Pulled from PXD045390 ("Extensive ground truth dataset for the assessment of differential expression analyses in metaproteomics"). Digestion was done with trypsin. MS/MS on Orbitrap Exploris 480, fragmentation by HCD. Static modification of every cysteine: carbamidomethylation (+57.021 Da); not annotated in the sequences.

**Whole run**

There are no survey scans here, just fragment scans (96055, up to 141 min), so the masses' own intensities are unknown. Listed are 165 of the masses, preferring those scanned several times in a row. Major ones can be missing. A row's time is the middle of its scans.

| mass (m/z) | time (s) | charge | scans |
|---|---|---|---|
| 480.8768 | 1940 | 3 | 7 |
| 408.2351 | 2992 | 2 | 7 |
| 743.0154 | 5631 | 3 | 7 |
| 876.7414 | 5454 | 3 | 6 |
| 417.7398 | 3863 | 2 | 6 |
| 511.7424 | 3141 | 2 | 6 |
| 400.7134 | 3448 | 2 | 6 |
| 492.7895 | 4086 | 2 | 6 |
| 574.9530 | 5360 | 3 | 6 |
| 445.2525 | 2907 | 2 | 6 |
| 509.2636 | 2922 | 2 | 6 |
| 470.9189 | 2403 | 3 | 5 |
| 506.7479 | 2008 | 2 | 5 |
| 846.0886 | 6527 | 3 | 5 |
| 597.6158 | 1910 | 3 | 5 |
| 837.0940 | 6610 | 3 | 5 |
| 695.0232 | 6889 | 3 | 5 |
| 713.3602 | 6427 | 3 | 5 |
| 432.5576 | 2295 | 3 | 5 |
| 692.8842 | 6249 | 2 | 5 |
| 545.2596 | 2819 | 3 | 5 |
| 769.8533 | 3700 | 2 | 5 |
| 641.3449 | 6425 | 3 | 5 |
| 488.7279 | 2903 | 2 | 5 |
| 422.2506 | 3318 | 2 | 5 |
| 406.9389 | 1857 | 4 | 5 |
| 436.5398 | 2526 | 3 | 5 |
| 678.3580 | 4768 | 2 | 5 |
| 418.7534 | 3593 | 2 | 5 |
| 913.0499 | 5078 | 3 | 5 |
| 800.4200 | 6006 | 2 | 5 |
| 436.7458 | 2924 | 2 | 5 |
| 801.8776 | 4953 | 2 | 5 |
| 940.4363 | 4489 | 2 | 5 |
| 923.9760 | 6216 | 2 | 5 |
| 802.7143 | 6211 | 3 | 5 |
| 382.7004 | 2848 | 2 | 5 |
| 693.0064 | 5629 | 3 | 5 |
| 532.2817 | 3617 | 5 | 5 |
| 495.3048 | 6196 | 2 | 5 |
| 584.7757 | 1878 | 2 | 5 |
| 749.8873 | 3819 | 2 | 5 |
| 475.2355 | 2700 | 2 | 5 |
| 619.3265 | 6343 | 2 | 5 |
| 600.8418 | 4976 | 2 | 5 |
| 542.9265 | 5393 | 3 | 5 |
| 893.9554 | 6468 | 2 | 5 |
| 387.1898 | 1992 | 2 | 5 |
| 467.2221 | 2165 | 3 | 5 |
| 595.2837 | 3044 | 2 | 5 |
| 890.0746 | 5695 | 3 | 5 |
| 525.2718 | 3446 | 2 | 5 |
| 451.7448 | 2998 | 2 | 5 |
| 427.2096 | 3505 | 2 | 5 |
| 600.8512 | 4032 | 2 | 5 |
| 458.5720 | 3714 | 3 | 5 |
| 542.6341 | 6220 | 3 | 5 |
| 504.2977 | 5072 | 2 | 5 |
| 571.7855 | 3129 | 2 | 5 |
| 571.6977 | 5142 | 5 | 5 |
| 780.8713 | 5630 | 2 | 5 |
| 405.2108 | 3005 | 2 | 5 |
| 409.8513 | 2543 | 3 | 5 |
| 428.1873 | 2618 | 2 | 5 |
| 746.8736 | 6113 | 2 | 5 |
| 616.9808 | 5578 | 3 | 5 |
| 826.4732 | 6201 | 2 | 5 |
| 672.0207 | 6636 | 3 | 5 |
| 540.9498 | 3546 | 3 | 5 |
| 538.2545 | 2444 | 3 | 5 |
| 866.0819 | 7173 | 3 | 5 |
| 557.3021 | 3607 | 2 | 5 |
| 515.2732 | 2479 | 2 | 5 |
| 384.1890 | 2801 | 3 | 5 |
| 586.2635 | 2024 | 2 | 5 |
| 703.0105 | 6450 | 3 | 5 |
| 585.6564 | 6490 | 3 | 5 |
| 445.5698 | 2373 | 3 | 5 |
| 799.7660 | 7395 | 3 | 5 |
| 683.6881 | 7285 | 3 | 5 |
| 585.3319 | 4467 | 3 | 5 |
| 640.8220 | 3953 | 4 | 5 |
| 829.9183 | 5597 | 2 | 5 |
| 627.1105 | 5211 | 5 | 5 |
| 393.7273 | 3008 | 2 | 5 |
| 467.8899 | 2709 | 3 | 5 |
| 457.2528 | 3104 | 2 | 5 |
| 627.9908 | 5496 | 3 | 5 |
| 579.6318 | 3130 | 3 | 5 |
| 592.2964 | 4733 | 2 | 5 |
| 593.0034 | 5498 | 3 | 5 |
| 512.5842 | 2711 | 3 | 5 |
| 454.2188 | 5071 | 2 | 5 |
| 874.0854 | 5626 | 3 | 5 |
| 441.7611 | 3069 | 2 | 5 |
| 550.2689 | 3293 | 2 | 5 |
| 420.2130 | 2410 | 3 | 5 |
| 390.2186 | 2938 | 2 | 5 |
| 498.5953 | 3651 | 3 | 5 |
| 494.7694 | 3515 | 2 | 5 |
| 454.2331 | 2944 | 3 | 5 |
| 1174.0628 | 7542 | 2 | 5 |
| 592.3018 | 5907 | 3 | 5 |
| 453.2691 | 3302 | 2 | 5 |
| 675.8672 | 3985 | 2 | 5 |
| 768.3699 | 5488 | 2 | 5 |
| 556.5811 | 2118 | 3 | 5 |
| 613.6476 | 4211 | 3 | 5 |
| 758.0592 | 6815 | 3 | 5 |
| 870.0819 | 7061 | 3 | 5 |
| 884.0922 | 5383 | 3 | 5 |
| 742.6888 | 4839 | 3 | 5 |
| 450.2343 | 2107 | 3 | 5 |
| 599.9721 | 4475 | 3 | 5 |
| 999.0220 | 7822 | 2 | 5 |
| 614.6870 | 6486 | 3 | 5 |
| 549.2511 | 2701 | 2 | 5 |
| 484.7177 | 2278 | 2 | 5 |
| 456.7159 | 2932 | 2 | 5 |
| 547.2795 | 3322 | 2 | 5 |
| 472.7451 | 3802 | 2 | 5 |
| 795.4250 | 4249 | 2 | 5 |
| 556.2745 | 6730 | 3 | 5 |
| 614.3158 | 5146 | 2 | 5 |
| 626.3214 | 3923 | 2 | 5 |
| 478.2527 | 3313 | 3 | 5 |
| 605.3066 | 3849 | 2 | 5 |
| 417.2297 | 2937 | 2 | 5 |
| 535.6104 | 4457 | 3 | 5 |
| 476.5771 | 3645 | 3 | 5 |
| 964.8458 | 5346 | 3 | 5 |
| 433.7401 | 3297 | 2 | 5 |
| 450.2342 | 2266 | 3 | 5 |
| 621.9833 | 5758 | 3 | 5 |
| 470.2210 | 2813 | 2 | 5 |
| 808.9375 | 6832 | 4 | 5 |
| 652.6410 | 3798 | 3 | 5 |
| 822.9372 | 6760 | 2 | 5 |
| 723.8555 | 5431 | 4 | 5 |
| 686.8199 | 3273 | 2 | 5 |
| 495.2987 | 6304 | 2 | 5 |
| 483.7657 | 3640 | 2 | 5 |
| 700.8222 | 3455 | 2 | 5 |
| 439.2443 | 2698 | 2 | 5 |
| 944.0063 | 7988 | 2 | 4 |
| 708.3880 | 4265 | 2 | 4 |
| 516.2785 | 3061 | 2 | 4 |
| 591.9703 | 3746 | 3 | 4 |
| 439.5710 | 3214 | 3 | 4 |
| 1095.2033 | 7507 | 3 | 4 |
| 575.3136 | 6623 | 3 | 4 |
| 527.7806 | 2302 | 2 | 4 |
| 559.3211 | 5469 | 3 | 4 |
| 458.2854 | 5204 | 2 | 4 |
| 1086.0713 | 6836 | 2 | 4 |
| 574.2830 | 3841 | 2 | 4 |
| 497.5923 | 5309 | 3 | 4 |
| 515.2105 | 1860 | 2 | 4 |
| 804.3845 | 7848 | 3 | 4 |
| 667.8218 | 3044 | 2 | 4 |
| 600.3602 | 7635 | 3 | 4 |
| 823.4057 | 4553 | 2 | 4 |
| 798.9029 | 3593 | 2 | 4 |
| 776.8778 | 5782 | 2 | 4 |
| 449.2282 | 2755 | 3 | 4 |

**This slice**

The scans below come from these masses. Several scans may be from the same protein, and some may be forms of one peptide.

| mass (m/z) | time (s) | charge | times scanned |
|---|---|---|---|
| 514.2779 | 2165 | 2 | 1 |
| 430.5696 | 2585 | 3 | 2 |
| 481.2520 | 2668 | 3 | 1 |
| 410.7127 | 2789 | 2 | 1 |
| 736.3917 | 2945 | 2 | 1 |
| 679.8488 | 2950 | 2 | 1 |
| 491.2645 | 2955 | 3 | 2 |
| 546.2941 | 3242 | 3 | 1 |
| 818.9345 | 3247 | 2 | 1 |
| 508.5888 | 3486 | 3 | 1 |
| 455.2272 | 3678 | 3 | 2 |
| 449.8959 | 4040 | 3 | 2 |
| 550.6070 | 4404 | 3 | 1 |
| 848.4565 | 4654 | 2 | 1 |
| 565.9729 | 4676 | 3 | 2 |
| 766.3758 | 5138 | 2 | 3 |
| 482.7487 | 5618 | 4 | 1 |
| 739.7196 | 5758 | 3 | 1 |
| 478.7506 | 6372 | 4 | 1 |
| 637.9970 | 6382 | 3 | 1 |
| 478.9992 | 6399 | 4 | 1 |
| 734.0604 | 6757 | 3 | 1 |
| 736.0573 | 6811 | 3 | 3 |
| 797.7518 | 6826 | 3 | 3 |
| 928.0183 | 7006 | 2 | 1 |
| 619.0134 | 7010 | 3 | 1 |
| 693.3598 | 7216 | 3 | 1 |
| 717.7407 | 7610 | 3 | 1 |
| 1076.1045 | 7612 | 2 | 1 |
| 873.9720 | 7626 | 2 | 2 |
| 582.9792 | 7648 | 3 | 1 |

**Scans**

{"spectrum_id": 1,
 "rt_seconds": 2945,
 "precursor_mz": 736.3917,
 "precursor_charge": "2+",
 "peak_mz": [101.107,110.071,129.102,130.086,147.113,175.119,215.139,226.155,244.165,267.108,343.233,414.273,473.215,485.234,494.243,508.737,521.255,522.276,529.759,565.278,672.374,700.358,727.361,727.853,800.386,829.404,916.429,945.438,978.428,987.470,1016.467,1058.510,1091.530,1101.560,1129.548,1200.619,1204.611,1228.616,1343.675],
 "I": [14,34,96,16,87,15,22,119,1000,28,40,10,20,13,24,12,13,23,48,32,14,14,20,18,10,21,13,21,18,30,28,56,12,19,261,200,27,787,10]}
Potential peptides:
- ITVDRDESAAAVPK, almost certain
From: 4-hydroxy-3-methylbut-2-en-1-yl diphosphate synthase (flavodoxin) (ispG, Q1MAC5, Rhizobium johnstonii)
Peaks accounted for: [(101.107, "Imm-K"), (129.102, "y_1-18"), (130.086, "y_1-17"), (147.113, "y_1"), (215.139, "b_2"), (226.155, "y_2-18"), (244.165, "y_2"), (343.233, "y_3"), (414.273, "y_4"), (485.234, "b_9-18(2+)"), (494.243, "b_9(2+)"), (522.276, "y_10(2+)"), (529.759, "b_10(2+)"), (565.278, "b_11(2+)"), (700.358, "b_6"), (829.404, "b_7"), (916.429, "b_8"), (987.470, "b_9"), (1058.510, "b_10"), (1129.548, "b_11"), (1200.619, "a_12"), (1228.616, "b_12")]

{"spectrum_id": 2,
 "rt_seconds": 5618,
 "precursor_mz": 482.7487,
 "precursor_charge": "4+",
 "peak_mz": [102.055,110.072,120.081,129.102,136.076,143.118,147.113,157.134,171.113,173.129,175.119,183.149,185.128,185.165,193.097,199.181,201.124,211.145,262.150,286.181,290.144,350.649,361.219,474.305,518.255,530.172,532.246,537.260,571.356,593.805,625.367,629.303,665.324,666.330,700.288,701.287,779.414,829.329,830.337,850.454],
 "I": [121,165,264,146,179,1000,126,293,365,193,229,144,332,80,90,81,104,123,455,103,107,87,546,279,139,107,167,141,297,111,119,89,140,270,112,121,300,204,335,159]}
Potential peptides:
- LGM(ox)DVPLIGDFHYIGHK, highly likely
From: 4-hydroxy-3-methylbut-2-en-1-yl diphosphate synthase (flavodoxin) (ispG, Q1MAC5, Rhizobium johnstonii)
Peaks accounted for: [(110.072, "Imm-H"), (120.081, "Imm-F"), (129.102, "y_1-18"), (136.076, "Imm-Y"), (143.118, "a_2"), (147.113, "y_1"), (171.113, "b_2"), (532.246, "b_5"), (537.260, "y_9(2+)"), (593.805, "y_10(2+)"), (629.303, "b_6")]

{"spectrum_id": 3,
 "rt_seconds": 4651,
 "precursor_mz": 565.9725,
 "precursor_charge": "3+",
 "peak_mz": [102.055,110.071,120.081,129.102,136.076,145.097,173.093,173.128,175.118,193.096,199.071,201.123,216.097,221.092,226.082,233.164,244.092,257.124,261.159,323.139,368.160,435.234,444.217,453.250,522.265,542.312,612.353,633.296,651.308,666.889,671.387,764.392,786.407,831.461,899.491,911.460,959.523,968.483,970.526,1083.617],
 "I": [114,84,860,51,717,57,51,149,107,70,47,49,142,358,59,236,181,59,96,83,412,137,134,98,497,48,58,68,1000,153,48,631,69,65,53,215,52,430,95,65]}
Potential peptides:
- NEAGQILALDVKPGDR, highly likely
From: Co-chaperonin GroES (groSp12, Q1M3H1, Rhizobium johnstonii)
Peaks accounted for: [(102.055, "Imm-E"), (175.118, "y_1"), (216.097, "a_2"), (226.082, "b_2-18"), (244.092, "b_2"), (444.217, "y_4"), (542.312, "y_10(2+)"), (671.387, "y_6"), (786.407, "y_7"), (899.491, "y_8"), (970.526, "y_9"), (1083.617, "y_10")]
Probably co-isolated: YGFIESPYR (2+), giving b_2 221.092, b_3 368.160, y_3 435.234, y_4 522.265, y_5 651.308, y_6 764.392, y_7 911.460, y_8 968.483

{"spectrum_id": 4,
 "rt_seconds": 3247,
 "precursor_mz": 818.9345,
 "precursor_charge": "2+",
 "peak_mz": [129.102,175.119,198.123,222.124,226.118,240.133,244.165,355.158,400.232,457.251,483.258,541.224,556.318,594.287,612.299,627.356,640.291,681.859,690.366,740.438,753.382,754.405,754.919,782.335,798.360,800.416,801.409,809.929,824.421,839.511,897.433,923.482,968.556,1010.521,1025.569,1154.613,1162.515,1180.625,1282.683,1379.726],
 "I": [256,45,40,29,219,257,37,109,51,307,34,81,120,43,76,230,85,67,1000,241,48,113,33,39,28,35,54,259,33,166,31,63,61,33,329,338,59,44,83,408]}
Potential peptides:
- EKPQEGEVIAVGPGAR, almost certain
From: Co-chaperonin GroES (groSp12, Q1M3H1, Rhizobium johnstonii)
Peaks accounted for: [(175.119, "y_1"), (198.123, "int PQ-28"), (226.118, "int PQ"), (240.133, "b_2-18"), (400.232, "y_4"), (457.251, "y_5"), (483.258, "b_4"), (541.224, "int PQEGE"), (556.318, "y_6"), (594.287, "b_5-18"), (612.299, "b_5"), (627.356, "y_7"), (640.291, "int PQEGEV"), (681.859, "y_14-17(2+)"), (690.366, "y_14(2+)"), (740.438, "y_8"), (754.405, "y_15(2+)"), (798.360, "b_7"), (809.929, "prec-18(2+)"), (839.511, "y_9"), (897.433, "b_8"), (968.556, "y_10"), (1010.521, "b_9"), (1025.569, "y_11"), (1154.613, "y_12"), (1180.625, "b_11"), (1282.683, "y_13"), (1379.726, "y_14")]

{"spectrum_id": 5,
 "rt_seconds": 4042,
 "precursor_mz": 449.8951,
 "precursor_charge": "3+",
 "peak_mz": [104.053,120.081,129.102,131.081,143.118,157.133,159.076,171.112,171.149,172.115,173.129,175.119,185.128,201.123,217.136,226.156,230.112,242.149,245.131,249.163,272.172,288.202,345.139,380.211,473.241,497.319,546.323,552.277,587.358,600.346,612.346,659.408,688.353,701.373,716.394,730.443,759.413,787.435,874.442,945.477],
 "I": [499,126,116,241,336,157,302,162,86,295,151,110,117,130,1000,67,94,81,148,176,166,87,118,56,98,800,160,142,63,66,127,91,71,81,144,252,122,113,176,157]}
Potential peptides:
- MLSAADFDPKPR, almost certain
From: 4-hydroxy-3-methylbut-2-en-1-yl diphosphate synthase (flavodoxin) (ispG, Q1MAC5, Rhizobium johnstonii)
Peaks accounted for: [(104.053, "Imm-M"), (120.081, "Imm-F"), (131.081, "int SA-28"), (159.076, "int SA"), (173.129, "int LS-28"), (175.119, "y_1"), (201.123, "int LS"), (217.136, "a_2"), (226.156, "int PK"), (230.112, "int SAA"), (245.131, "b_2"), (249.163, "y_4(2+)"), (272.172, "y_2"), (345.139, "int SAAD"), (380.211, "y_6(2+)"), (473.241, "y_8(2+)"), (497.319, "y_4"), (552.277, "y_10(2+)"), (612.346, "y_5"), (759.413, "y_6"), (874.442, "y_7"), (945.477, "y_8")]
Probably co-isolated: GIALALTNK (2+), giving b_2 171.112, b_3 242.149, y_5 546.323, y_6 659.408, y_7 730.443

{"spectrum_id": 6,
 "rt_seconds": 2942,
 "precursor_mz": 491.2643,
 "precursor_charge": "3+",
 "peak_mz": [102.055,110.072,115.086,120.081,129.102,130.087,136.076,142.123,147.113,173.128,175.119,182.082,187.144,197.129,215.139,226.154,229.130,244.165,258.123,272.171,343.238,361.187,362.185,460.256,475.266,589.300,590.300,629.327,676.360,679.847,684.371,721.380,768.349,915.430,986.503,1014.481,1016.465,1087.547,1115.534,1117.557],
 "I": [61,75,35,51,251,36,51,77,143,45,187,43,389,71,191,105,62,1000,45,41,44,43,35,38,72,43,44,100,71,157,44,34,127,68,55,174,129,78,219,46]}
The same neutral mass as scan 1, in a different charge state and at about the same time. The peaks in common include scan 1's b_2, y_1, y_2 and y_3.
Potential peptides:
- ITVDRDESAAAVPK, highly likely
From: 4-hydroxy-3-methylbut-2-en-1-yl diphosphate synthase (flavodoxin) (ispG, Q1MAC5, Rhizobium johnstonii)
Peaks accounted for: [(102.055, "Imm-E"), (129.102, "y_1-18"), (130.087, "y_1-17"), (147.113, "y_1"), (187.144, "a_2"), (197.129, "b_2-18"), (215.139, "b_2"), (226.154, "y_2-18"), (244.165, "y_2"), (343.238, "y_3"), (629.327, "y_12(2+)"), (679.847, "y_13(2+)")]

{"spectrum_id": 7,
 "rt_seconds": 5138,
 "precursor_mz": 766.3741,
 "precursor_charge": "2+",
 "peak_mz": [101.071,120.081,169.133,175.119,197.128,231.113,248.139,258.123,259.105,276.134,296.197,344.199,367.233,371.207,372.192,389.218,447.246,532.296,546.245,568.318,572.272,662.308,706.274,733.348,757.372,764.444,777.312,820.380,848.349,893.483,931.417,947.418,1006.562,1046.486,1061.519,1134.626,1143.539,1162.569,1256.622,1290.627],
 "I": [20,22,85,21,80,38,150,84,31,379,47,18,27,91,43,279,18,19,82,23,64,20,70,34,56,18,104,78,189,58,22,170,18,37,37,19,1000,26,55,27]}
Potential peptides:
- QFIPVVAACPGCGR, highly likely
From: 4-hydroxy-3-methylbut-2-en-1-yl diphosphate synthase (flavodoxin) (ispG, Q1MAC5, Rhizobium johnstonii)
Peaks accounted for: [(101.071, "a_1"), (120.081, "Imm-F"), (169.133, "int PV-28"), (175.119, "y_1"), (197.128, "int PV"), (248.139, "a_2"), (258.123, "b_2-18"), (259.105, "b_2-17"), (276.134, "b_2"), (296.197, "int PVV"), (367.233, "int PVVA"), (371.207, "b_3-18"), (372.192, "b_3-17"), (389.218, "b_3"), (546.245, "y_5"), (568.318, "b_5-17"), (572.272, "y_11(2+)"), (706.274, "y_6"), (757.372, "prec-18(2+)"), (777.312, "y_7"), (848.349, "y_8"), (947.418, "y_9"), (1046.486, "y_10"), (1143.539, "y_11"), (1256.622, "y_12")]
Probably co-isolated: GRPLPTAAELGATLQSAQETER (3+), giving y_5 662.308, y_6 733.348, b_8 764.444, y_7 820.380, b_9 893.483, b_10 1006.562, y_9 1061.519, b_12 1134.626, y_10 1162.569, y_12 1290.627

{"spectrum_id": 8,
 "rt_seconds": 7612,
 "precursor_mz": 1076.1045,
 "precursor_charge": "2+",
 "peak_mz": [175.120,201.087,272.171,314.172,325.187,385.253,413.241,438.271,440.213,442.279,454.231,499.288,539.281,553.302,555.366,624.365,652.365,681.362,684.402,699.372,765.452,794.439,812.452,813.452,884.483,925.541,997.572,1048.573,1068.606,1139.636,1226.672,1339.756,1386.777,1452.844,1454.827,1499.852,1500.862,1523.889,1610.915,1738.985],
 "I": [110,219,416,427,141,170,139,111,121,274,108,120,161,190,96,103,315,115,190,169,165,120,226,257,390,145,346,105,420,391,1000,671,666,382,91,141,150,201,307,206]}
Potential peptides:
- EAIVQSALLSAALAEEIGLPR, almost certain
From: 4-hydroxy-3-methylbut-2-en-1-yl diphosphate synthase (flavodoxin) (ispG, Q1MAC5, Rhizobium johnstonii)
Peaks accounted for: [(175.120, "y_1"), (201.087, "b_2"), (272.171, "y_2"), (314.172, "b_3"), (385.253, "y_3"), (413.241, "b_4"), (442.279, "y_4"), (555.366, "y_5"), (681.362, "b_7-18"), (684.402, "y_6"), (699.372, "b_7"), (794.439, "b_8-18"), (812.452, "b_8"), (813.452, "y_7"), (884.483, "y_8"), (925.541, "b_9"), (997.572, "y_9"), (1068.606, "y_10"), (1139.636, "y_11"), (1226.672, "y_12"), (1339.756, "y_13"), (1452.844, "y_14"), (1523.889, "y_15"), (1610.915, "y_16"), (1738.985, "y_17")]

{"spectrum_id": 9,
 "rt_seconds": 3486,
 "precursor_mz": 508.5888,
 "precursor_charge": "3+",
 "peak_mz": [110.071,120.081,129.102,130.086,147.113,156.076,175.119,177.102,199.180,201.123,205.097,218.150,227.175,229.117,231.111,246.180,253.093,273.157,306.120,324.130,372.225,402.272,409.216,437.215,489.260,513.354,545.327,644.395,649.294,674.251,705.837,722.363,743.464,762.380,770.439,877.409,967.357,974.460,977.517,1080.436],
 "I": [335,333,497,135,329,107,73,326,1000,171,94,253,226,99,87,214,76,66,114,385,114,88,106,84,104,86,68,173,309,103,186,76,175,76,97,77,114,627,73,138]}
Potential peptides:
- LLADHPDCAEALAK, almost certain
From: 4-hydroxy-3-methylbut-2-en-1-yl diphosphate synthase (flavodoxin) (ispG, Q1MAC5, Rhizobium johnstonii)
Peaks accounted for: [(110.071, "Imm-H"), (129.102, "y_1-18"), (130.086, "y_1-17"), (147.113, "y_1"), (199.180, "a_2"), (201.123, "y_2-17"), (218.150, "y_2"), (227.175, "b_2"), (253.093, "int DH"), (324.130, "int ADH"), (402.272, "y_4"), (437.215, "int LADH"), (649.294, "y_12(2+)"), (705.837, "y_13(2+)"), (762.380, "b_7"), (877.409, "y_8"), (974.460, "y_9")]

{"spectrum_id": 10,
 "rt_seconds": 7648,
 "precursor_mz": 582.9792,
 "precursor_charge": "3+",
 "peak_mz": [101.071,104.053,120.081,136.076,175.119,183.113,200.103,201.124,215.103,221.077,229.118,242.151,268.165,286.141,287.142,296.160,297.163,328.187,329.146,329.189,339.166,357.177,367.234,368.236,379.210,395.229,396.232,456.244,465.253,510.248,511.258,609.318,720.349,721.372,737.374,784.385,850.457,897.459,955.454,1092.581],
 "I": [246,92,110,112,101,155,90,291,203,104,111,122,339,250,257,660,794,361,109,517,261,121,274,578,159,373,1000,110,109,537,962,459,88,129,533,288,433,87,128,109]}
Potential peptides:
- EVQVAQEILQVMGFR, almost certain
From: 4-hydroxy-3-methylbut-2-en-1-yl diphosphate synthase (flavodoxin) (ispG, Q1MAC5, Rhizobium johnstonii)
Peaks accounted for: [(101.071, "Imm-Q"), (104.053, "Imm-M"), (120.081, "Imm-F"), (175.119, "y_1"), (201.124, "a_2"), (229.118, "b_2"), (329.146, "int AQE"), (339.166, "b_3-18"), (357.177, "b_3"), (379.210, "y_3"), (456.244, "b_4"), (510.248, "y_4"), (609.318, "y_5"), (720.349, "y_6-17"), (737.374, "y_6"), (784.385, "b_7"), (850.457, "y_7"), (897.459, "b_8"), (1092.581, "y_9")]

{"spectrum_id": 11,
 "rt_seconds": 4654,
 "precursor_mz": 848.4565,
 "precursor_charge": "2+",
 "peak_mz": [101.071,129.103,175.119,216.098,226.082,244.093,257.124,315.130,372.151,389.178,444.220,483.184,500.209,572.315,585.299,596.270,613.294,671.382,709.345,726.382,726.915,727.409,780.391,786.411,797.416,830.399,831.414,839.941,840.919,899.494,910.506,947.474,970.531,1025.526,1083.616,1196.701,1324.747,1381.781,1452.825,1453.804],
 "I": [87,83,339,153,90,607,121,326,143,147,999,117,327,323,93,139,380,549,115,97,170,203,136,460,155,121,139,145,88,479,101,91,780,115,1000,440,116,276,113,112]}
Same neutral mass as scan 3, in a different charge state and at about the same time. The peaks in common include scan 3's b_2, y_1, y_4, y_6, y_7, y_8, y_9 and y_10.
Potential peptides:
- NEAGQILALDVKPGDR, almost certain
From: Co-chaperonin GroES (groSp12, Q1M3H1, Rhizobium johnstonii)
Peaks accounted for: [(101.071, "Imm-Q"), (175.119, "y_1"), (216.098, "a_2"), (226.082, "b_2-18"), (244.093, "b_2"), (257.124, "int AGQ"), (315.130, "b_3"), (372.151, "b_4"), (444.220, "y_4"), (483.184, "b_5-17"), (500.209, "b_5"), (572.315, "y_5"), (585.299, "a_6"), (596.270, "b_6-17"), (613.294, "b_6"), (671.382, "y_6"), (709.345, "b_7-17"), (726.382, "b_7"), (726.915, "y_14(2+)"), (780.391, "b_8-17"), (786.411, "y_7"), (797.416, "b_8"), (839.941, "prec-17(2+)"), (899.494, "y_8"), (910.506, "b_9"), (970.531, "y_9"), (1025.526, "b_10"), (1083.616, "y_10"), (1196.701, "y_11"), (1324.747, "y_12"), (1381.781, "y_13"), (1452.825, "y_14")]

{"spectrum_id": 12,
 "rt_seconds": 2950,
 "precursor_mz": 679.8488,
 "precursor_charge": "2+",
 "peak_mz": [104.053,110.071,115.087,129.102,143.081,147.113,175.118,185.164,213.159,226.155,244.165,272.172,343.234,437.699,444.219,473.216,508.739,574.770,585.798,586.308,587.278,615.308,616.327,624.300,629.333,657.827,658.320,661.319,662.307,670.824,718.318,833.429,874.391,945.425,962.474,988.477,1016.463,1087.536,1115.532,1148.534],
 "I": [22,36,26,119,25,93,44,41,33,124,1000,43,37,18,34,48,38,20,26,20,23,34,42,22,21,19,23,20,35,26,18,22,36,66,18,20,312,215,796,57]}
Against scan 1, this peptide measures about 113.09 Da lighter. The peaks in common include that scan's y_1, y_2 and y_3. Moved by the same mass, divided by the ion's charge: scan 1's b_6 to 587.278 (b_5 here), b_9 to 874.391 (b_8 here), b_9(2+) to 437.699 (b_8(2+) here), b_10 to 945.425 (b_9 here), b_10(2+) to 473.216 (b_9(2+) here).
Potential peptides:
- TVDRDESAAAVPK, almost certain
From: 4-hydroxy-3-methylbut-2-en-1-yl diphosphate synthase (flavodoxin) (ispG, Q1MAC5, Rhizobium johnstonii)
Peaks accounted for: [(115.087, "int AA-28"), (129.102, "y_1-18"), (143.081, "int AA"), (147.113, "y_1"), (226.155, "y_2-18"), (244.165, "y_2"), (343.234, "y_3"), (437.699, "b_8(2+)"), (473.216, "b_9(2+)"), (508.739, "b_10(2+)"), (587.278, "b_5"), (874.391, "b_8"), (945.425, "b_9"), (1016.463, "b_10"), (1087.536, "a_11"), (1115.532, "b_11")]

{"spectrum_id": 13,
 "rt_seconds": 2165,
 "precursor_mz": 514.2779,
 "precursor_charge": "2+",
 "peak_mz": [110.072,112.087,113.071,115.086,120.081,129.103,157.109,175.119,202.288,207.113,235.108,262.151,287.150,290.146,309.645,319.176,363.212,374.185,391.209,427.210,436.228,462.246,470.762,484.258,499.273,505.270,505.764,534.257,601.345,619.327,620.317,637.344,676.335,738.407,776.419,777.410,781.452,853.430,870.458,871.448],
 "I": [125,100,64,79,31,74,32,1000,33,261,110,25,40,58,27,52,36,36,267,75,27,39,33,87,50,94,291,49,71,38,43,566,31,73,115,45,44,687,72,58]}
Potential peptides:
- SFRPLHDR, almost certain
From: Co-chaperonin GroES (groSp12, Q1M3H1, Rhizobium johnstonii)
Peaks accounted for: [(110.072, "Imm-H"), (112.087, "Imm-R-17"), (120.081, "Imm-F"), (157.109, "y_1-18"), (175.119, "y_1"), (207.113, "a_2"), (235.108, "b_2"), (290.146, "y_2"), (319.176, "y_5(2+)"), (363.212, "a_3"), (374.185, "b_3-17"), (391.209, "b_3"), (427.210, "y_3"), (462.246, "y_7-17(2+)"), (470.762, "y_7(2+)"), (505.270, "prec-18(2+)"), (505.764, "prec-17(2+)"), (601.345, "b_5"), (619.327, "y_5-18"), (620.317, "y_5-17"), (637.344, "y_5"), (738.407, "b_6"), (776.419, "y_6-17"), (853.430, "b_7")]

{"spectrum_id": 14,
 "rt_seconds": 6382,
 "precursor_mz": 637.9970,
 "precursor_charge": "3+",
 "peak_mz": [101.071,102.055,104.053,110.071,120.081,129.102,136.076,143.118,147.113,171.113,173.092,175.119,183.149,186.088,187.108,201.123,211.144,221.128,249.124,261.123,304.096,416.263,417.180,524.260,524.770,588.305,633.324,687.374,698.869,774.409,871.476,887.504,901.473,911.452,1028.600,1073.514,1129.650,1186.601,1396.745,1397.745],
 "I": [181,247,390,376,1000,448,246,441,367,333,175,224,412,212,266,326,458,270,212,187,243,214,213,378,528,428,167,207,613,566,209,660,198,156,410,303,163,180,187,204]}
Potential peptides:
- LGMDVPLIGDFHYIGHK, highly likely
From: 4-hydroxy-3-methylbut-2-en-1-yl diphosphate synthase (flavodoxin) (ispG, Q1MAC5, Rhizobium johnstonii)
Peaks accounted for: [(104.053, "Imm-M"), (110.071, "Imm-H"), (120.081, "Imm-F"), (129.102, "y_1-18"), (136.076, "Imm-Y"), (143.118, "a_2"), (147.113, "y_1"), (171.113, "b_2"), (304.096, "int GMD"), (417.180, "b_4"), (698.869, "y_12(2+)"), (901.473, "y_7"), (1073.514, "y_9"), (1186.601, "y_10"), (1396.745, "y_12"), (1397.745, "y_12 13C")]

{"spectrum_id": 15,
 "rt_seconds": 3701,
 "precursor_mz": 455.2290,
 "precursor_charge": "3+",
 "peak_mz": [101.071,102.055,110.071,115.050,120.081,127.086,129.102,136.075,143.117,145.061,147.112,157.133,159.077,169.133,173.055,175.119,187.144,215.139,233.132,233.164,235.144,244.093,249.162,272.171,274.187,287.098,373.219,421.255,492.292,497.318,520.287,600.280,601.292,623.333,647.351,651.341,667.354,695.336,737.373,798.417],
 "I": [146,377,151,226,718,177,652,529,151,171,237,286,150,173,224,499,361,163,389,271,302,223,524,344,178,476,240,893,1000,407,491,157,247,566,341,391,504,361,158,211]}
Compared with scan 5, the neutral mass is about 16.00 Da heavier. The peaks in common include scan 5's y_1, y_2, y_4 and y_4(2+).
Potential peptides:
- M(ox)LSAADFDPKPR, highly likely
From: 4-hydroxy-3-methylbut-2-en-1-yl diphosphate synthase (flavodoxin) (ispG, Q1MAC5, Rhizobium johnstonii)
Peaks accounted for: [(120.081, "Imm-F"), (175.119, "y_1"), (233.132, "a_2"), (249.162, "y_4(2+)"), (272.171, "y_2"), (497.318, "y_4")]
Probably co-isolated: DGNMAFVR (2+), giving b_2 173.055, y_2 274.187, b_3 287.098, y_3 421.255, y_4 492.292, y_5 623.333, y_6 737.373

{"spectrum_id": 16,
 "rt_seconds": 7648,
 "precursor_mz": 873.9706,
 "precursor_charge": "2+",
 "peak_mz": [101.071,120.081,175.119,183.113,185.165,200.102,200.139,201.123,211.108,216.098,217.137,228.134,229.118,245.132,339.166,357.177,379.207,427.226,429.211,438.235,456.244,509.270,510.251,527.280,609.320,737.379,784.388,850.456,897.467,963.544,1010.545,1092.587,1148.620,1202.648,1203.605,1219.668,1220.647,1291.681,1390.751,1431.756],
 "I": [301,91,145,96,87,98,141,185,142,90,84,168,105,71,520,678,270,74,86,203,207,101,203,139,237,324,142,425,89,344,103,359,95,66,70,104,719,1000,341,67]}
The same neutral mass as scan 10, in a different charge state and at about the same time. Shared peaks include scan 10's b_8, y_1, y_3, y_4, y_5, y_6, y_7 and y_9.
Potential peptides:
- EVQVAQEILQVMGFR, highly likely
From: 4-hydroxy-3-methylbut-2-en-1-yl diphosphate synthase (flavodoxin) (ispG, Q1MAC5, Rhizobium johnstonii)
Peaks accounted for: [(101.071, "Imm-Q"), (120.081, "Imm-F"), (175.119, "y_1"), (200.102, "int AQ"), (200.139, "int VQ-28"), (201.123, "a_2"), (211.108, "b_2-18"), (228.134, "int VQ"), (229.118, "b_2"), (339.166, "b_3-18"), (357.177, "b_3"), (379.207, "y_3"), (438.235, "b_4-18"), (456.244, "b_4"), (509.270, "b_5-18"), (510.251, "y_4"), (527.280, "b_5"), (609.320, "y_5"), (737.379, "y_6"), (784.388, "b_7"), (850.456, "y_7"), (897.467, "b_8"), (963.544, "y_8"), (1010.545, "b_9"), (1092.587, "y_9"), (1202.648, "y_10-18"), (1203.605, "y_10-17"), (1219.668, "b_11-18"), (1220.647, "y_10"), (1291.681, "y_11"), (1390.751, "y_12")]

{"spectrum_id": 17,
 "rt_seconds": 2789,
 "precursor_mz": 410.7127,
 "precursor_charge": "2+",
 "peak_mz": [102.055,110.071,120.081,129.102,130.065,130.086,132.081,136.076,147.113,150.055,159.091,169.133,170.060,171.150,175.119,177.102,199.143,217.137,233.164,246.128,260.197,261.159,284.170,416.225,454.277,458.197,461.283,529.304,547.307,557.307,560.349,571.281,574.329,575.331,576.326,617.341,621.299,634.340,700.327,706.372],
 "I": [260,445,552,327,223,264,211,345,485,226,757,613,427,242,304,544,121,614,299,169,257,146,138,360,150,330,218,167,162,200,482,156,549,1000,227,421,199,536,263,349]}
Potential peptides:
- WSGTEIK, highly likely
From: Co-chaperonin GroES (groSp12, Q1M3H1, Rhizobium johnstonii)
Peaks accounted for: [(102.055, "Imm-E"), (129.102, "y_1-18"), (130.086, "y_1-17"), (147.113, "y_1"), (159.091, "Imm-W"), (246.128, "a_2"), (260.197, "y_2"), (529.304, "y_5-18"), (547.307, "y_5"), (634.340, "y_6")]

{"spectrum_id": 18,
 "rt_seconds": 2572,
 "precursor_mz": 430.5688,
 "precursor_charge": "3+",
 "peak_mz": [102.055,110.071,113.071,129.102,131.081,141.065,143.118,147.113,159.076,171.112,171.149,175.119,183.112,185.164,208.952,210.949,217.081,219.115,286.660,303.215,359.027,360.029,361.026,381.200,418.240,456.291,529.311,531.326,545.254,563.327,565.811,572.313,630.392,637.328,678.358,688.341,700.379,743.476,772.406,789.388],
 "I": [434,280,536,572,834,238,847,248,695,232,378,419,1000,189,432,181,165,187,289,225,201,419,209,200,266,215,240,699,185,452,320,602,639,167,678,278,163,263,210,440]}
Potential peptides: no peptide assigned

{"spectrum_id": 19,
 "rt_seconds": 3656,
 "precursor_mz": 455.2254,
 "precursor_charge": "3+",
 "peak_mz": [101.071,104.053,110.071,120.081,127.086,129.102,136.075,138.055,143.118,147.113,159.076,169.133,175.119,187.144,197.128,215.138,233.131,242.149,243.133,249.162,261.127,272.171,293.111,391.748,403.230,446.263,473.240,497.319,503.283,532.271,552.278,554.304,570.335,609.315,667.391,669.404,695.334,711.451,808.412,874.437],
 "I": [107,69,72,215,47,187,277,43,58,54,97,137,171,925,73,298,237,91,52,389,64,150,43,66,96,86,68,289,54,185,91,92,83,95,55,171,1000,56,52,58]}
The same precursor as scan 15. Recurring here: that scan's y_1, y_2, y_4 and y_4(2+).
Potential peptides:
- M(ox)LSAADFDPKPR, almost certain
From: 4-hydroxy-3-methylbut-2-en-1-yl diphosphate synthase (flavodoxin) (ispG, Q1MAC5, Rhizobium johnstonii)
Peaks accounted for: [(104.053, "Imm-M"), (120.081, "Imm-F"), (175.119, "y_1"), (197.128, "b_2-64"), (233.131, "a_2"), (249.162, "y_4(2+)"), (261.127, "b_2"), (272.171, "y_2"), (473.240, "y_8(2+)"), (497.319, "y_4"), (552.278, "y_10(2+)"), (874.437, "y_7")]

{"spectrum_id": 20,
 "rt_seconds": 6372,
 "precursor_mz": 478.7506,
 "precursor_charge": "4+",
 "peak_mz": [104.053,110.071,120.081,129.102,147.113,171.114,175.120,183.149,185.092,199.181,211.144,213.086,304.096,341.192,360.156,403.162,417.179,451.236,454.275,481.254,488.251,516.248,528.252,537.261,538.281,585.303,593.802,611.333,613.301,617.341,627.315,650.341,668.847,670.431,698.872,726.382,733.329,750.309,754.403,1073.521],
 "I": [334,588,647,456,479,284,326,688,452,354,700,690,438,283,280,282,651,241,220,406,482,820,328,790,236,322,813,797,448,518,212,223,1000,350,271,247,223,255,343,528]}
Same neutral mass as scan 14, at another charge and at about the same time. Recurring here: scan 14's b_2, b_4, y_1, y_9 and y_12(2+).
Potential peptides:
- LGMDVPLIGDFHYIGHK, almost certain
From: 4-hydroxy-3-methylbut-2-en-1-yl diphosphate synthase (flavodoxin) (ispG, Q1MAC5, Rhizobium johnstonii)
Peaks accounted for: [(104.053, "Imm-M"), (110.071, "Imm-H"), (120.081, "Imm-F"), (129.102, "y_1-18"), (147.113, "y_1"), (171.114, "b_2"), (183.149, "int PL-28"), (211.144, "int PL"), (304.096, "int GMD"), (341.192, "y_3"), (403.162, "int GMDV"), (417.179, "b_4"), (451.236, "y_7(2+)"), (454.275, "y_4"), (488.251, "a_5"), (516.248, "b_5"), (528.252, "y_9-18(2+)"), (537.261, "y_9(2+)"), (585.303, "a_6"), (593.802, "y_10(2+)"), (613.301, "b_6"), (617.341, "y_5"), (650.341, "y_11(2+)"), (698.872, "y_12(2+)"), (726.382, "b_7"), (754.403, "y_6"), (1073.521, "y_9")]

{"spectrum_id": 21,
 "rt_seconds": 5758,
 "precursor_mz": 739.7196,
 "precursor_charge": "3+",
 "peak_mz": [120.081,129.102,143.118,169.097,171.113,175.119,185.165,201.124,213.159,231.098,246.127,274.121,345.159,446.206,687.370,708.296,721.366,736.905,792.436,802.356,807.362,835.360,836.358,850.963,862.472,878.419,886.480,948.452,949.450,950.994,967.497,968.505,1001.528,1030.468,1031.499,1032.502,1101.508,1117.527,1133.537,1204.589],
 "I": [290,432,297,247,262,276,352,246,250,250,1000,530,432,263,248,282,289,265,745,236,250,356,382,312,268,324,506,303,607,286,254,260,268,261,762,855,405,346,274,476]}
Potential peptides: unidentified

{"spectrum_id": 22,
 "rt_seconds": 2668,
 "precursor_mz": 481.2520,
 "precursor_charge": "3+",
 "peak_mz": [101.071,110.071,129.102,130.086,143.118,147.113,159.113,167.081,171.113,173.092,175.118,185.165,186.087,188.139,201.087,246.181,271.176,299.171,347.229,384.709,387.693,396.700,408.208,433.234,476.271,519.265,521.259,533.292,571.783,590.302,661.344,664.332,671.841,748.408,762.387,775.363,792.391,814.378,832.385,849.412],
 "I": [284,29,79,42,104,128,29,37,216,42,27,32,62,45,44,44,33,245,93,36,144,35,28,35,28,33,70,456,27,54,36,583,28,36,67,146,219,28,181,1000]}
Potential peptides:
- VSLTPEPNGDRTR, more likely than not
From: 4-hydroxy-3-methylbut-2-en-1-yl diphosphate synthase (flavodoxin) (ispG, Q1MAC5, Rhizobium johnstonii), if the peptide is right
Peaks accounted for: [(159.113, "a_2"), (175.118, "y_1"), (408.208, "y_7(2+)"), (521.259, "y_9(2+)"), (571.783, "y_10(2+)"), (671.841, "y_12(2+)")]
Probably co-isolated: LGQMGETVK (2+), giving y_1 147.113, b_2 171.113, y_2 246.181, b_3 299.171, y_3 347.229, y_4 476.271, y_5 533.292, y_6 664.332, y_7 792.391, y_8 849.412

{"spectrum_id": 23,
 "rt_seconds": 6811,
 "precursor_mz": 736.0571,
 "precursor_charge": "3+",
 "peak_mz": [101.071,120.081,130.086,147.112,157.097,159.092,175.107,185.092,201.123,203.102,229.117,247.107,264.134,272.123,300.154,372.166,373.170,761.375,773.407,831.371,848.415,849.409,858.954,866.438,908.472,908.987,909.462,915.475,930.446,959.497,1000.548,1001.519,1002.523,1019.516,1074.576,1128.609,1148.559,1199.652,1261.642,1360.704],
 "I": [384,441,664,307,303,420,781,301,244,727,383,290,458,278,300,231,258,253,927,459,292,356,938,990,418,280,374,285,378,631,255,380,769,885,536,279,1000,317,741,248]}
Potential peptides:
- TTSTVFQELAQNIQNDIRK, highly likely
From: 4-hydroxy-3-methylbut-2-en-1-yl diphosphate synthase (flavodoxin) (ispG, Q1MAC5, Rhizobium johnstonii)
Peaks accounted for: [(101.071, "Imm-Q"), (120.081, "Imm-F"), (130.086, "y_1-17"), (147.112, "y_1"), (175.107, "a_2"), (185.092, "b_2-18"), (203.102, "b_2"), (272.123, "b_3-18"), (373.170, "b_4-18"), (858.954, "y_14(2+)"), (1000.548, "y_8"), (1002.523, "y_17(2+)"), (1128.609, "y_9"), (1199.652, "y_10")]
Probably co-isolated: QYSVWGQVIEGMDNVDKIK (3+), giving y_9 1019.516, y_10 1148.559, y_11 1261.642, y_12 1360.704

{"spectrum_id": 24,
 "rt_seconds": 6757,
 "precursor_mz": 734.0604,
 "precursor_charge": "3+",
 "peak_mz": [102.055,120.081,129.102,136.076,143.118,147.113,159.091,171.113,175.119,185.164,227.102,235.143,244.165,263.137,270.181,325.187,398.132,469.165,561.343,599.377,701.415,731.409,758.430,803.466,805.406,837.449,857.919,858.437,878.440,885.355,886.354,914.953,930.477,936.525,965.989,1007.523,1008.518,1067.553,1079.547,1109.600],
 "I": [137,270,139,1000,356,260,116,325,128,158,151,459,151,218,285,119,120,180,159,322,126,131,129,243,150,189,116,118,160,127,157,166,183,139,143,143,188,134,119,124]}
Potential peptides:
- GIVASSAAMGFVLQHGIGDTIR, highly likely
From: 4-hydroxy-3-methylbut-2-en-1-yl diphosphate synthase (flavodoxin) (ispG, Q1MAC5, Rhizobium johnstonii)
Peaks accounted for: [(120.081, "Imm-F"), (143.118, "a_2"), (171.113, "b_2"), (175.119, "y_1"), (270.181, "b_3"), (731.409, "y_7"), (878.440, "y_17-17(2+)"), (930.477, "y_18(2+)"), (965.989, "y_19(2+)"), (1109.600, "y_10")]
Probably co-isolated: YVEGGSYEYAAGM(ox)GFPELIK (3+), giving y_1 147.113, b_2 263.137, y_5 599.377, y_7 803.466, b_8 885.355, y_9 1007.523

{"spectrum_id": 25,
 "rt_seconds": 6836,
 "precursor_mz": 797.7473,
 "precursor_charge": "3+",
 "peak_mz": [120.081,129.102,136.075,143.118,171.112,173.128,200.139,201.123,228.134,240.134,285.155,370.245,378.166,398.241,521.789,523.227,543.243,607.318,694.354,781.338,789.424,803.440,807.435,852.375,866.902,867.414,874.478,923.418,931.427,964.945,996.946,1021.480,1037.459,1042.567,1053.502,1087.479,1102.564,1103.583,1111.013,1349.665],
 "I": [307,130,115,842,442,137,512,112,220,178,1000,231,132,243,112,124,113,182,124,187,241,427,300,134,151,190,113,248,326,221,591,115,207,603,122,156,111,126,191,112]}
Potential peptides:
- HADIGISLPGTGETPAAPVFIDGR, highly likely
From: 4-hydroxy-3-methylbut-2-en-1-yl diphosphate synthase (flavodoxin) (ispG, Q1MAC5, Rhizobium johnstonii)
Peaks accounted for: [(120.081, "Imm-F"), (240.134, "int PAA"), (521.789, "y_10(2+)"), (543.243, "int PGTGET"), (607.318, "b_6"), (694.354, "b_7"), (789.424, "b_8-18"), (803.440, "y_7"), (807.435, "b_8"), (874.478, "y_8"), (1042.567, "y_10"), (1349.665, "b_14")]

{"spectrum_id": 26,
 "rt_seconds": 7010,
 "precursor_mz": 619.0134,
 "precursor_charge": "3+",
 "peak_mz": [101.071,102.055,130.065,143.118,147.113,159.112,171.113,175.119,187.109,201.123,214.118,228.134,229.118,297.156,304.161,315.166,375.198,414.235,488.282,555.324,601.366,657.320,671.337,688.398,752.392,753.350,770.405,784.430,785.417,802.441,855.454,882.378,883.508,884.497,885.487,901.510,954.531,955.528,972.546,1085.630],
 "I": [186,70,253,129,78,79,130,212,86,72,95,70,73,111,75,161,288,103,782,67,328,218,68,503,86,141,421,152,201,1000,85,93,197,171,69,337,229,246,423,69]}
Potential peptides:
- VSQVQDLIAVNSILAER, almost certain
From: 4-hydroxy-3-methylbut-2-en-1-yl diphosphate synthase (flavodoxin) (ispG, Q1MAC5, Rhizobium johnstonii)
Peaks accounted for: [(101.071, "Imm-Q"), (102.055, "Imm-E"), (143.118, "int AV-28"), (159.112, "a_2"), (171.113, "int AV"), (175.119, "y_1"), (187.109, "b_2"), (201.123, "int SI"), (214.118, "int VN"), (228.134, "int QV"), (229.118, "int DL"), (297.156, "b_3-18"), (304.161, "y_2"), (315.166, "b_3"), (375.198, "y_3"), (414.235, "b_4"), (488.282, "y_4"), (601.366, "y_5"), (657.320, "b_6"), (688.398, "y_6"), (752.392, "b_7-18"), (770.405, "b_7"), (784.430, "y_7-18"), (785.417, "y_7-17"), (802.441, "y_7"), (901.510, "y_8"), (954.531, "b_9"), (955.528, "y_9-17"), (972.546, "y_9"), (1085.630, "y_10")]

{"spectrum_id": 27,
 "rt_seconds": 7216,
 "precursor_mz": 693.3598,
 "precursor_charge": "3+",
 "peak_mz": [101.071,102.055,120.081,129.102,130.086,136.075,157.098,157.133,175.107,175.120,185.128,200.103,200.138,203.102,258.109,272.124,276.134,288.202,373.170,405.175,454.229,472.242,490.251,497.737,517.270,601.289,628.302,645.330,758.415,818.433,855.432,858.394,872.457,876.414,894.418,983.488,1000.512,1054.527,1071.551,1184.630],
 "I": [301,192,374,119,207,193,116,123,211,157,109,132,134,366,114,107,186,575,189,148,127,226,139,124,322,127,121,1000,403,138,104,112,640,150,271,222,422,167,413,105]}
Relative to scan 23, the neutral mass is about 128.09 Da lighter. The peaks in common include that scan's b_2. Shifted by that mass: that scan's y_8 to 872.457 (y_7 here), y_9 to 1000.512 (y_8 here), y_10 to 1071.551 (y_9 here).
Potential peptides:
- TTSTVFQELAQNIQNDIR, highly likely
From: 4-hydroxy-3-methylbut-2-en-1-yl diphosphate synthase (flavodoxin) (ispG, Q1MAC5, Rhizobium johnstonii)
Peaks accounted for: [(101.071, "Imm-Q"), (102.055, "Imm-E"), (120.081, "Imm-F"), (157.133, "int LA-28"), (175.107, "a_2"), (175.120, "y_1"), (185.128, "int LA"), (200.103, "int AQ"), (203.102, "b_2"), (258.109, "int QE"), (272.124, "b_3-18"), (276.134, "int FQ"), (288.202, "y_2"), (373.170, "b_4-18"), (405.175, "int FQE"), (472.242, "b_5-18"), (490.251, "b_5"), (517.270, "y_4"), (628.302, "y_5-17"), (645.330, "y_5"), (758.415, "y_6"), (855.432, "y_7-17"), (872.457, "y_7"), (876.414, "b_8-18"), (894.418, "b_8"), (983.488, "y_8-17"), (1000.512, "y_8"), (1054.527, "y_9-17"), (1071.551, "y_9"), (1184.630, "y_10")]

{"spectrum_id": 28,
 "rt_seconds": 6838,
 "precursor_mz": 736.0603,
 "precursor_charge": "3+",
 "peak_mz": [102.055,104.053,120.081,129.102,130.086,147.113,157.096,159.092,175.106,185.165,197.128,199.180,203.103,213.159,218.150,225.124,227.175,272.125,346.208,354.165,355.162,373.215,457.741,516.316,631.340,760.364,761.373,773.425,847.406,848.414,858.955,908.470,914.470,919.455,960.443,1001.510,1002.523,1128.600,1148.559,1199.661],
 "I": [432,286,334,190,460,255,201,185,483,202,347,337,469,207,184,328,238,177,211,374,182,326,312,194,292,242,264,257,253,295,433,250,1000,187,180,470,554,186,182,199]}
Same precursor as scan 23 and at about the same time. Shared peaks include scan 23's b_2, y_1, y_9, y_14(2+) and y_17(2+).
Potential peptides:
- TTSTVFQELAQNIQNDIRK, highly likely
From: 4-hydroxy-3-methylbut-2-en-1-yl diphosphate synthase (flavodoxin) (ispG, Q1MAC5, Rhizobium johnstonii)
Peaks accounted for: [(102.055, "Imm-E"), (120.081, "Imm-F"), (129.102, "y_1-18"), (130.086, "y_1-17"), (147.113, "y_1"), (175.106, "a_2"), (203.103, "b_2"), (272.125, "b_3-18"), (773.425, "y_6"), (858.955, "y_14(2+)"), (1002.523, "y_17(2+)"), (1128.600, "y_9")]

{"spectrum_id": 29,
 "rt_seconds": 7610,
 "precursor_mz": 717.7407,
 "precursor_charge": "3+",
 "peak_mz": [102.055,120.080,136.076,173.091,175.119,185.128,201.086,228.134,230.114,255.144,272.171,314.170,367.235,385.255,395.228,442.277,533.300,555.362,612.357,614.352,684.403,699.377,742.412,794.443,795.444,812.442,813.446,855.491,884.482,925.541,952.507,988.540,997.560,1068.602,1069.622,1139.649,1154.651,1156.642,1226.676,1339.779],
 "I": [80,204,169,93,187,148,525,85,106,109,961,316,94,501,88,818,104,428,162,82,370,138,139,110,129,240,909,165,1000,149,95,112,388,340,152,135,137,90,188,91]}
The same neutral mass as scan 8, at another charge and at about the same time. The peaks in common include scan 8's y_5, y_6, y_7, y_8, y_9, y_10, y_11 and y_12.
Potential peptides:
- EAIVQSALLSAALAEEIGLPR, almost certain
From: 4-hydroxy-3-methylbut-2-en-1-yl diphosphate synthase (flavodoxin) (ispG, Q1MAC5, Rhizobium johnstonii)
Peaks accounted for: [(102.055, "a_1"), (173.091, "a_2"), (175.119, "y_1"), (185.128, "int AI"), (201.086, "b_2"), (228.134, "int VQ"), (230.114, "int SAA"), (255.144, "y_2-17"), (272.171, "y_2"), (314.170, "b_3"), (385.255, "y_3"), (395.228, "b_4-18"), (442.277, "y_4"), (555.362, "y_5"), (684.403, "y_6"), (699.377, "b_7"), (794.443, "b_8-18"), (795.444, "y_7-18"), (812.442, "b_8"), (813.446, "y_7"), (884.482, "y_8"), (925.541, "b_9"), (997.560, "y_9"), (1068.602, "y_10"), (1139.649, "y_11"), (1154.651, "b_12"), (1226.676, "y_12")]

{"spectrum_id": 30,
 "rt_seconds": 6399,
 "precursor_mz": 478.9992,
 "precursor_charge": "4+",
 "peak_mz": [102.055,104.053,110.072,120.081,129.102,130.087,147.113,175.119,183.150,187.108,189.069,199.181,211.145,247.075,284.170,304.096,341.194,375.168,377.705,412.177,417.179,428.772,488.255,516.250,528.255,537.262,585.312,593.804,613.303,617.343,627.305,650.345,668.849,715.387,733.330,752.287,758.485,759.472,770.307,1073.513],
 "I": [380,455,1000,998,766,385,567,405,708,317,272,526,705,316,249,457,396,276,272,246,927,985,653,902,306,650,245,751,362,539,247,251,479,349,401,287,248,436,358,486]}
Potential peptides:
- LGMDVPLIGDFHYIGHK picked at isotope +1, almost certain
From: 4-hydroxy-3-methylbut-2-en-1-yl diphosphate synthase (flavodoxin) (ispG, Q1MAC5, Rhizobium johnstonii)
Peaks accounted for: [(104.053, "Imm-M"), (110.072, "Imm-H"), (120.081, "Imm-F"), (129.102, "y_1-18"), (130.087, "y_1-17"), (147.113, "y_1"), (183.150, "int PL-28"), (189.069, "int GM"), (211.145, "int PL"), (247.075, "int MD"), (284.170, "y_2"), (304.096, "int GMD"), (341.194, "y_3"), (377.705, "y_6(2+)"), (417.179, "b_4"), (488.255, "a_5"), (516.250, "b_5"), (528.255, "y_9-18(2+)"), (537.262, "y_9(2+)"), (593.804, "y_10(2+)"), (613.303, "b_6"), (617.343, "y_5"), (650.345, "y_11(2+)"), (1073.513, "y_9")]

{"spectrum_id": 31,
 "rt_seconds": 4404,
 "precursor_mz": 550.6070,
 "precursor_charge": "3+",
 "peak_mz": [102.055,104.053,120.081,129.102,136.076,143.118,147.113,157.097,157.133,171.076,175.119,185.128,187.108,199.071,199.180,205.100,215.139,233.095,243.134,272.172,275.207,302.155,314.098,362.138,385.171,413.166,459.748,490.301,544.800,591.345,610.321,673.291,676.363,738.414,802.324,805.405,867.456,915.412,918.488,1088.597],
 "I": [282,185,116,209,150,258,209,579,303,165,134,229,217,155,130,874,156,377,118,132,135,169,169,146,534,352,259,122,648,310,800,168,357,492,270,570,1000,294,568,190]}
Potential peptides:
- ESDVMGIIESQGEKK, almost certain
From: Co-chaperonin GroES (groSp12, Q1M3H1, Rhizobium johnstonii)
Peaks accounted for: [(102.055, "a_1"), (104.053, "Imm-M"), (129.102, "y_1-18"), (147.113, "y_1"), (199.071, "b_2-18"), (275.207, "y_2"), (302.155, "int MGI"), (314.098, "b_3-18"), (413.166, "b_4-18"), (459.748, "y_8(2+)"), (544.800, "y_10(2+)"), (610.321, "y_11(2+)"), (676.363, "y_6"), (805.405, "y_7"), (918.488, "y_8"), (1088.597, "y_10")]
Probably co-isolated: TMEFTTLTR (2+), giving y_1 175.119, b_2 233.095, b_3 362.138, y_4 490.301, y_5 591.345, y_6 738.414, y_7 867.456

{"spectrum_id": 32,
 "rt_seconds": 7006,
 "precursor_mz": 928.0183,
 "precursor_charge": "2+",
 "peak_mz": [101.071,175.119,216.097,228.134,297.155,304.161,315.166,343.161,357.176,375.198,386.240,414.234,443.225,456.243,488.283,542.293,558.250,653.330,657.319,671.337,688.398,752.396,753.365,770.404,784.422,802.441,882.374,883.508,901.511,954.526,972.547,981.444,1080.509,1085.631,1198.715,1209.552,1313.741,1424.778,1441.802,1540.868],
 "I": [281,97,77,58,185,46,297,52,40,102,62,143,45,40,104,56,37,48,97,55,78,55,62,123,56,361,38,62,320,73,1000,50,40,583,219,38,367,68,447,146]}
Same neutral mass as scan 26, at another charge and at about the same time. Recurring here: that scan's y_2, y_3, y_4, y_6, y_7, y_8, y_9 and y_10.
Potential peptides:
- VSQVQDLIAVNSILAER, almost certain
From: 4-hydroxy-3-methylbut-2-en-1-yl diphosphate synthase (flavodoxin) (ispG, Q1MAC5, Rhizobium johnstonii)
Peaks accounted for: [(101.071, "Imm-Q"), (175.119, "y_1"), (216.097, "int SQ"), (228.134, "int QV"), (297.155, "b_3-18"), (304.161, "y_2"), (315.166, "b_3"), (343.161, "int VQD"), (357.176, "int QDL"), (375.198, "y_3"), (386.240, "a_4"), (414.234, "b_4"), (443.225, "int SQVQ"), (456.243, "int VQDL"), (488.283, "y_4"), (542.293, "b_5"), (657.319, "b_6"), (688.398, "y_6"), (752.396, "b_7-18"), (770.404, "b_7"), (802.441, "y_7"), (901.511, "y_8"), (954.526, "b_9"), (972.547, "y_9"), (1085.631, "y_10"), (1198.715, "y_11"), (1313.741, "y_12"), (1424.778, "y_13-17"), (1441.802, "y_13"), (1540.868, "y_14")]
Probably co-isolated: TAETELEVVEGMQFDR (2+), giving y_7 882.374, y_8 981.444, y_9 1080.509, y_10 1209.552

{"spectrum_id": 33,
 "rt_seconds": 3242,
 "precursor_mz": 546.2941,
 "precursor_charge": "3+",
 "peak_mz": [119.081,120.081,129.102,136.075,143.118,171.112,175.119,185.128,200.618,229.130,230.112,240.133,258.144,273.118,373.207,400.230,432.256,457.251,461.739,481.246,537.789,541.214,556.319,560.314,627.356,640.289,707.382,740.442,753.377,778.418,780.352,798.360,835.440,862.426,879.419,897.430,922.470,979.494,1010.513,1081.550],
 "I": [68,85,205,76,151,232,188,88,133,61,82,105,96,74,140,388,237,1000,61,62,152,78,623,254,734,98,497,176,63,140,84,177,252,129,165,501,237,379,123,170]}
Same neutral mass as scan 4, at another charge and at about the same time. The peaks in common include that scan's b_8, b_9, y_1, y_4, y_5, y_6, y_7 and y_8.
Potential peptides:
- EKPQEGEVIAVGPGAR, almost certain
From: Co-chaperonin GroES (groSp12, Q1M3H1, Rhizobium johnstonii)
Peaks accounted for: [(175.119, "y_1"), (185.128, "int IA"), (200.618, "y_4(2+)"), (229.130, "y_5(2+)"), (240.133, "b_2-18"), (258.144, "b_2"), (400.230, "y_4"), (457.251, "y_5"), (556.319, "y_6"), (627.356, "y_7"), (640.289, "int PQEGEV"), (740.442, "y_8"), (780.352, "b_7-18"), (798.360, "b_7"), (879.419, "b_8-18"), (897.430, "b_8"), (1010.513, "b_9"), (1081.550, "b_10")]
Probably co-isolated: LGSGAFQGTVR (2+), giving b_2 171.112, y_4 432.256, y_5 560.314, y_6 707.382, y_7 778.418, y_8 835.440, y_9 922.470, y_10 979.494

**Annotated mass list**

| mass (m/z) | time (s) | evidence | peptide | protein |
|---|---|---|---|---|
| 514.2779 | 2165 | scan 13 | SFRPLHDR | groSp12 |
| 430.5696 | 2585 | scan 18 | unknown | - |
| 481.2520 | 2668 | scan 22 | VSLTPEPNGDRTR (uncertain) | ispG, if the peptide is right |
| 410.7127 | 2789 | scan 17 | WSGTEIK | groSp12 |
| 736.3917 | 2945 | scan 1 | ITVDRDESAAAVPK | ispG |
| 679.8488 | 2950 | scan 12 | TVDRDESAAAVPK | ispG |
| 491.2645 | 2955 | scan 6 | ITVDRDESAAAVPK | ispG |
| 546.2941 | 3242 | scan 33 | EKPQEGEVIAVGPGAR | groSp12 |
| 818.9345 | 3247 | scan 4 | EKPQEGEVIAVGPGAR | groSp12 |
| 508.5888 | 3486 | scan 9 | LLADHPDCAEALAK | ispG |
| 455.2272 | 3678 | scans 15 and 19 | M(ox)LSAADFDPKPR | ispG |
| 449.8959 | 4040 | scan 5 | MLSAADFDPKPR | ispG |
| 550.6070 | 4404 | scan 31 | ESDVMGIIESQGEKK | groSp12 |
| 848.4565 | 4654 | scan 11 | NEAGQILALDVKPGDR | groSp12 |
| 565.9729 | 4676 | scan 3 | NEAGQILALDVKPGDR | groSp12 |
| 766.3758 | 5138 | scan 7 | QFIPVVAACPGCGR | ispG |
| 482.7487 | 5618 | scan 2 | LGM(ox)DVPLIGDFHYIGHK | ispG |
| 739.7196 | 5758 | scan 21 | unknown | - |
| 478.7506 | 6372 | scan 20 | LGMDVPLIGDFHYIGHK | ispG |
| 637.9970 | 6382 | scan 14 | LGMDVPLIGDFHYIGHK | ispG |
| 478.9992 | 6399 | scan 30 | LGMDVPLIGDFHYIGHK picked at isotope +1 | ispG |
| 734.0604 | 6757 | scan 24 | GIVASSAAMGFVLQHGIGDTIR | ispG |
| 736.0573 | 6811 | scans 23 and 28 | TTSTVFQELAQNIQNDIRK | ispG |
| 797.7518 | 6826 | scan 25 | HADIGISLPGTGETPAAPVFIDGR | ispG |
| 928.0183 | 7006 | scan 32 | VSQVQDLIAVNSILAER | ispG |
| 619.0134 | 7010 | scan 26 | VSQVQDLIAVNSILAER | ispG |
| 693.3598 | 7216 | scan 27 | TTSTVFQELAQNIQNDIR | ispG |
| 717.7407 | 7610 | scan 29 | EAIVQSALLSAALAEEIGLPR | ispG |
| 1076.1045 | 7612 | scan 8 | EAIVQSALLSAALAEEIGLPR | ispG |
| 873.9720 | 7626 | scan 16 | EVQVAQEILQVMGFR | ispG |
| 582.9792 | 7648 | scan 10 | EVQVAQEILQVMGFR | ispG |

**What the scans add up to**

- Scans 1, 2, 5, 6, 7, 8, 9, 10, 12, 14, 15, 16, 19, 20, 23, 24, 25, 26, 27, 28, 29, 30 and 32: 13 peptides of 4-hydroxy-3-methylbut-2-en-1-yl diphosphate synthase (flavodoxin) (ispG, Q1MAC5, Rhizobium johnstonii). These scans cover residues 1-12, 64-77, 85-115, 183-203, 212-228, 246-267, 281-328 and 360-383 of its 416 residues. Scan 22 may belong here too.
- Scans 3, 4, 11, 13, 17, 31 and 33: 5 peptides of Co-chaperonin GroES (groSp12, Q1M3H1, Rhizobium johnstonii). These scans cover residues 2-9, 33-64, 70-76 and 87-101 of its 104 residues.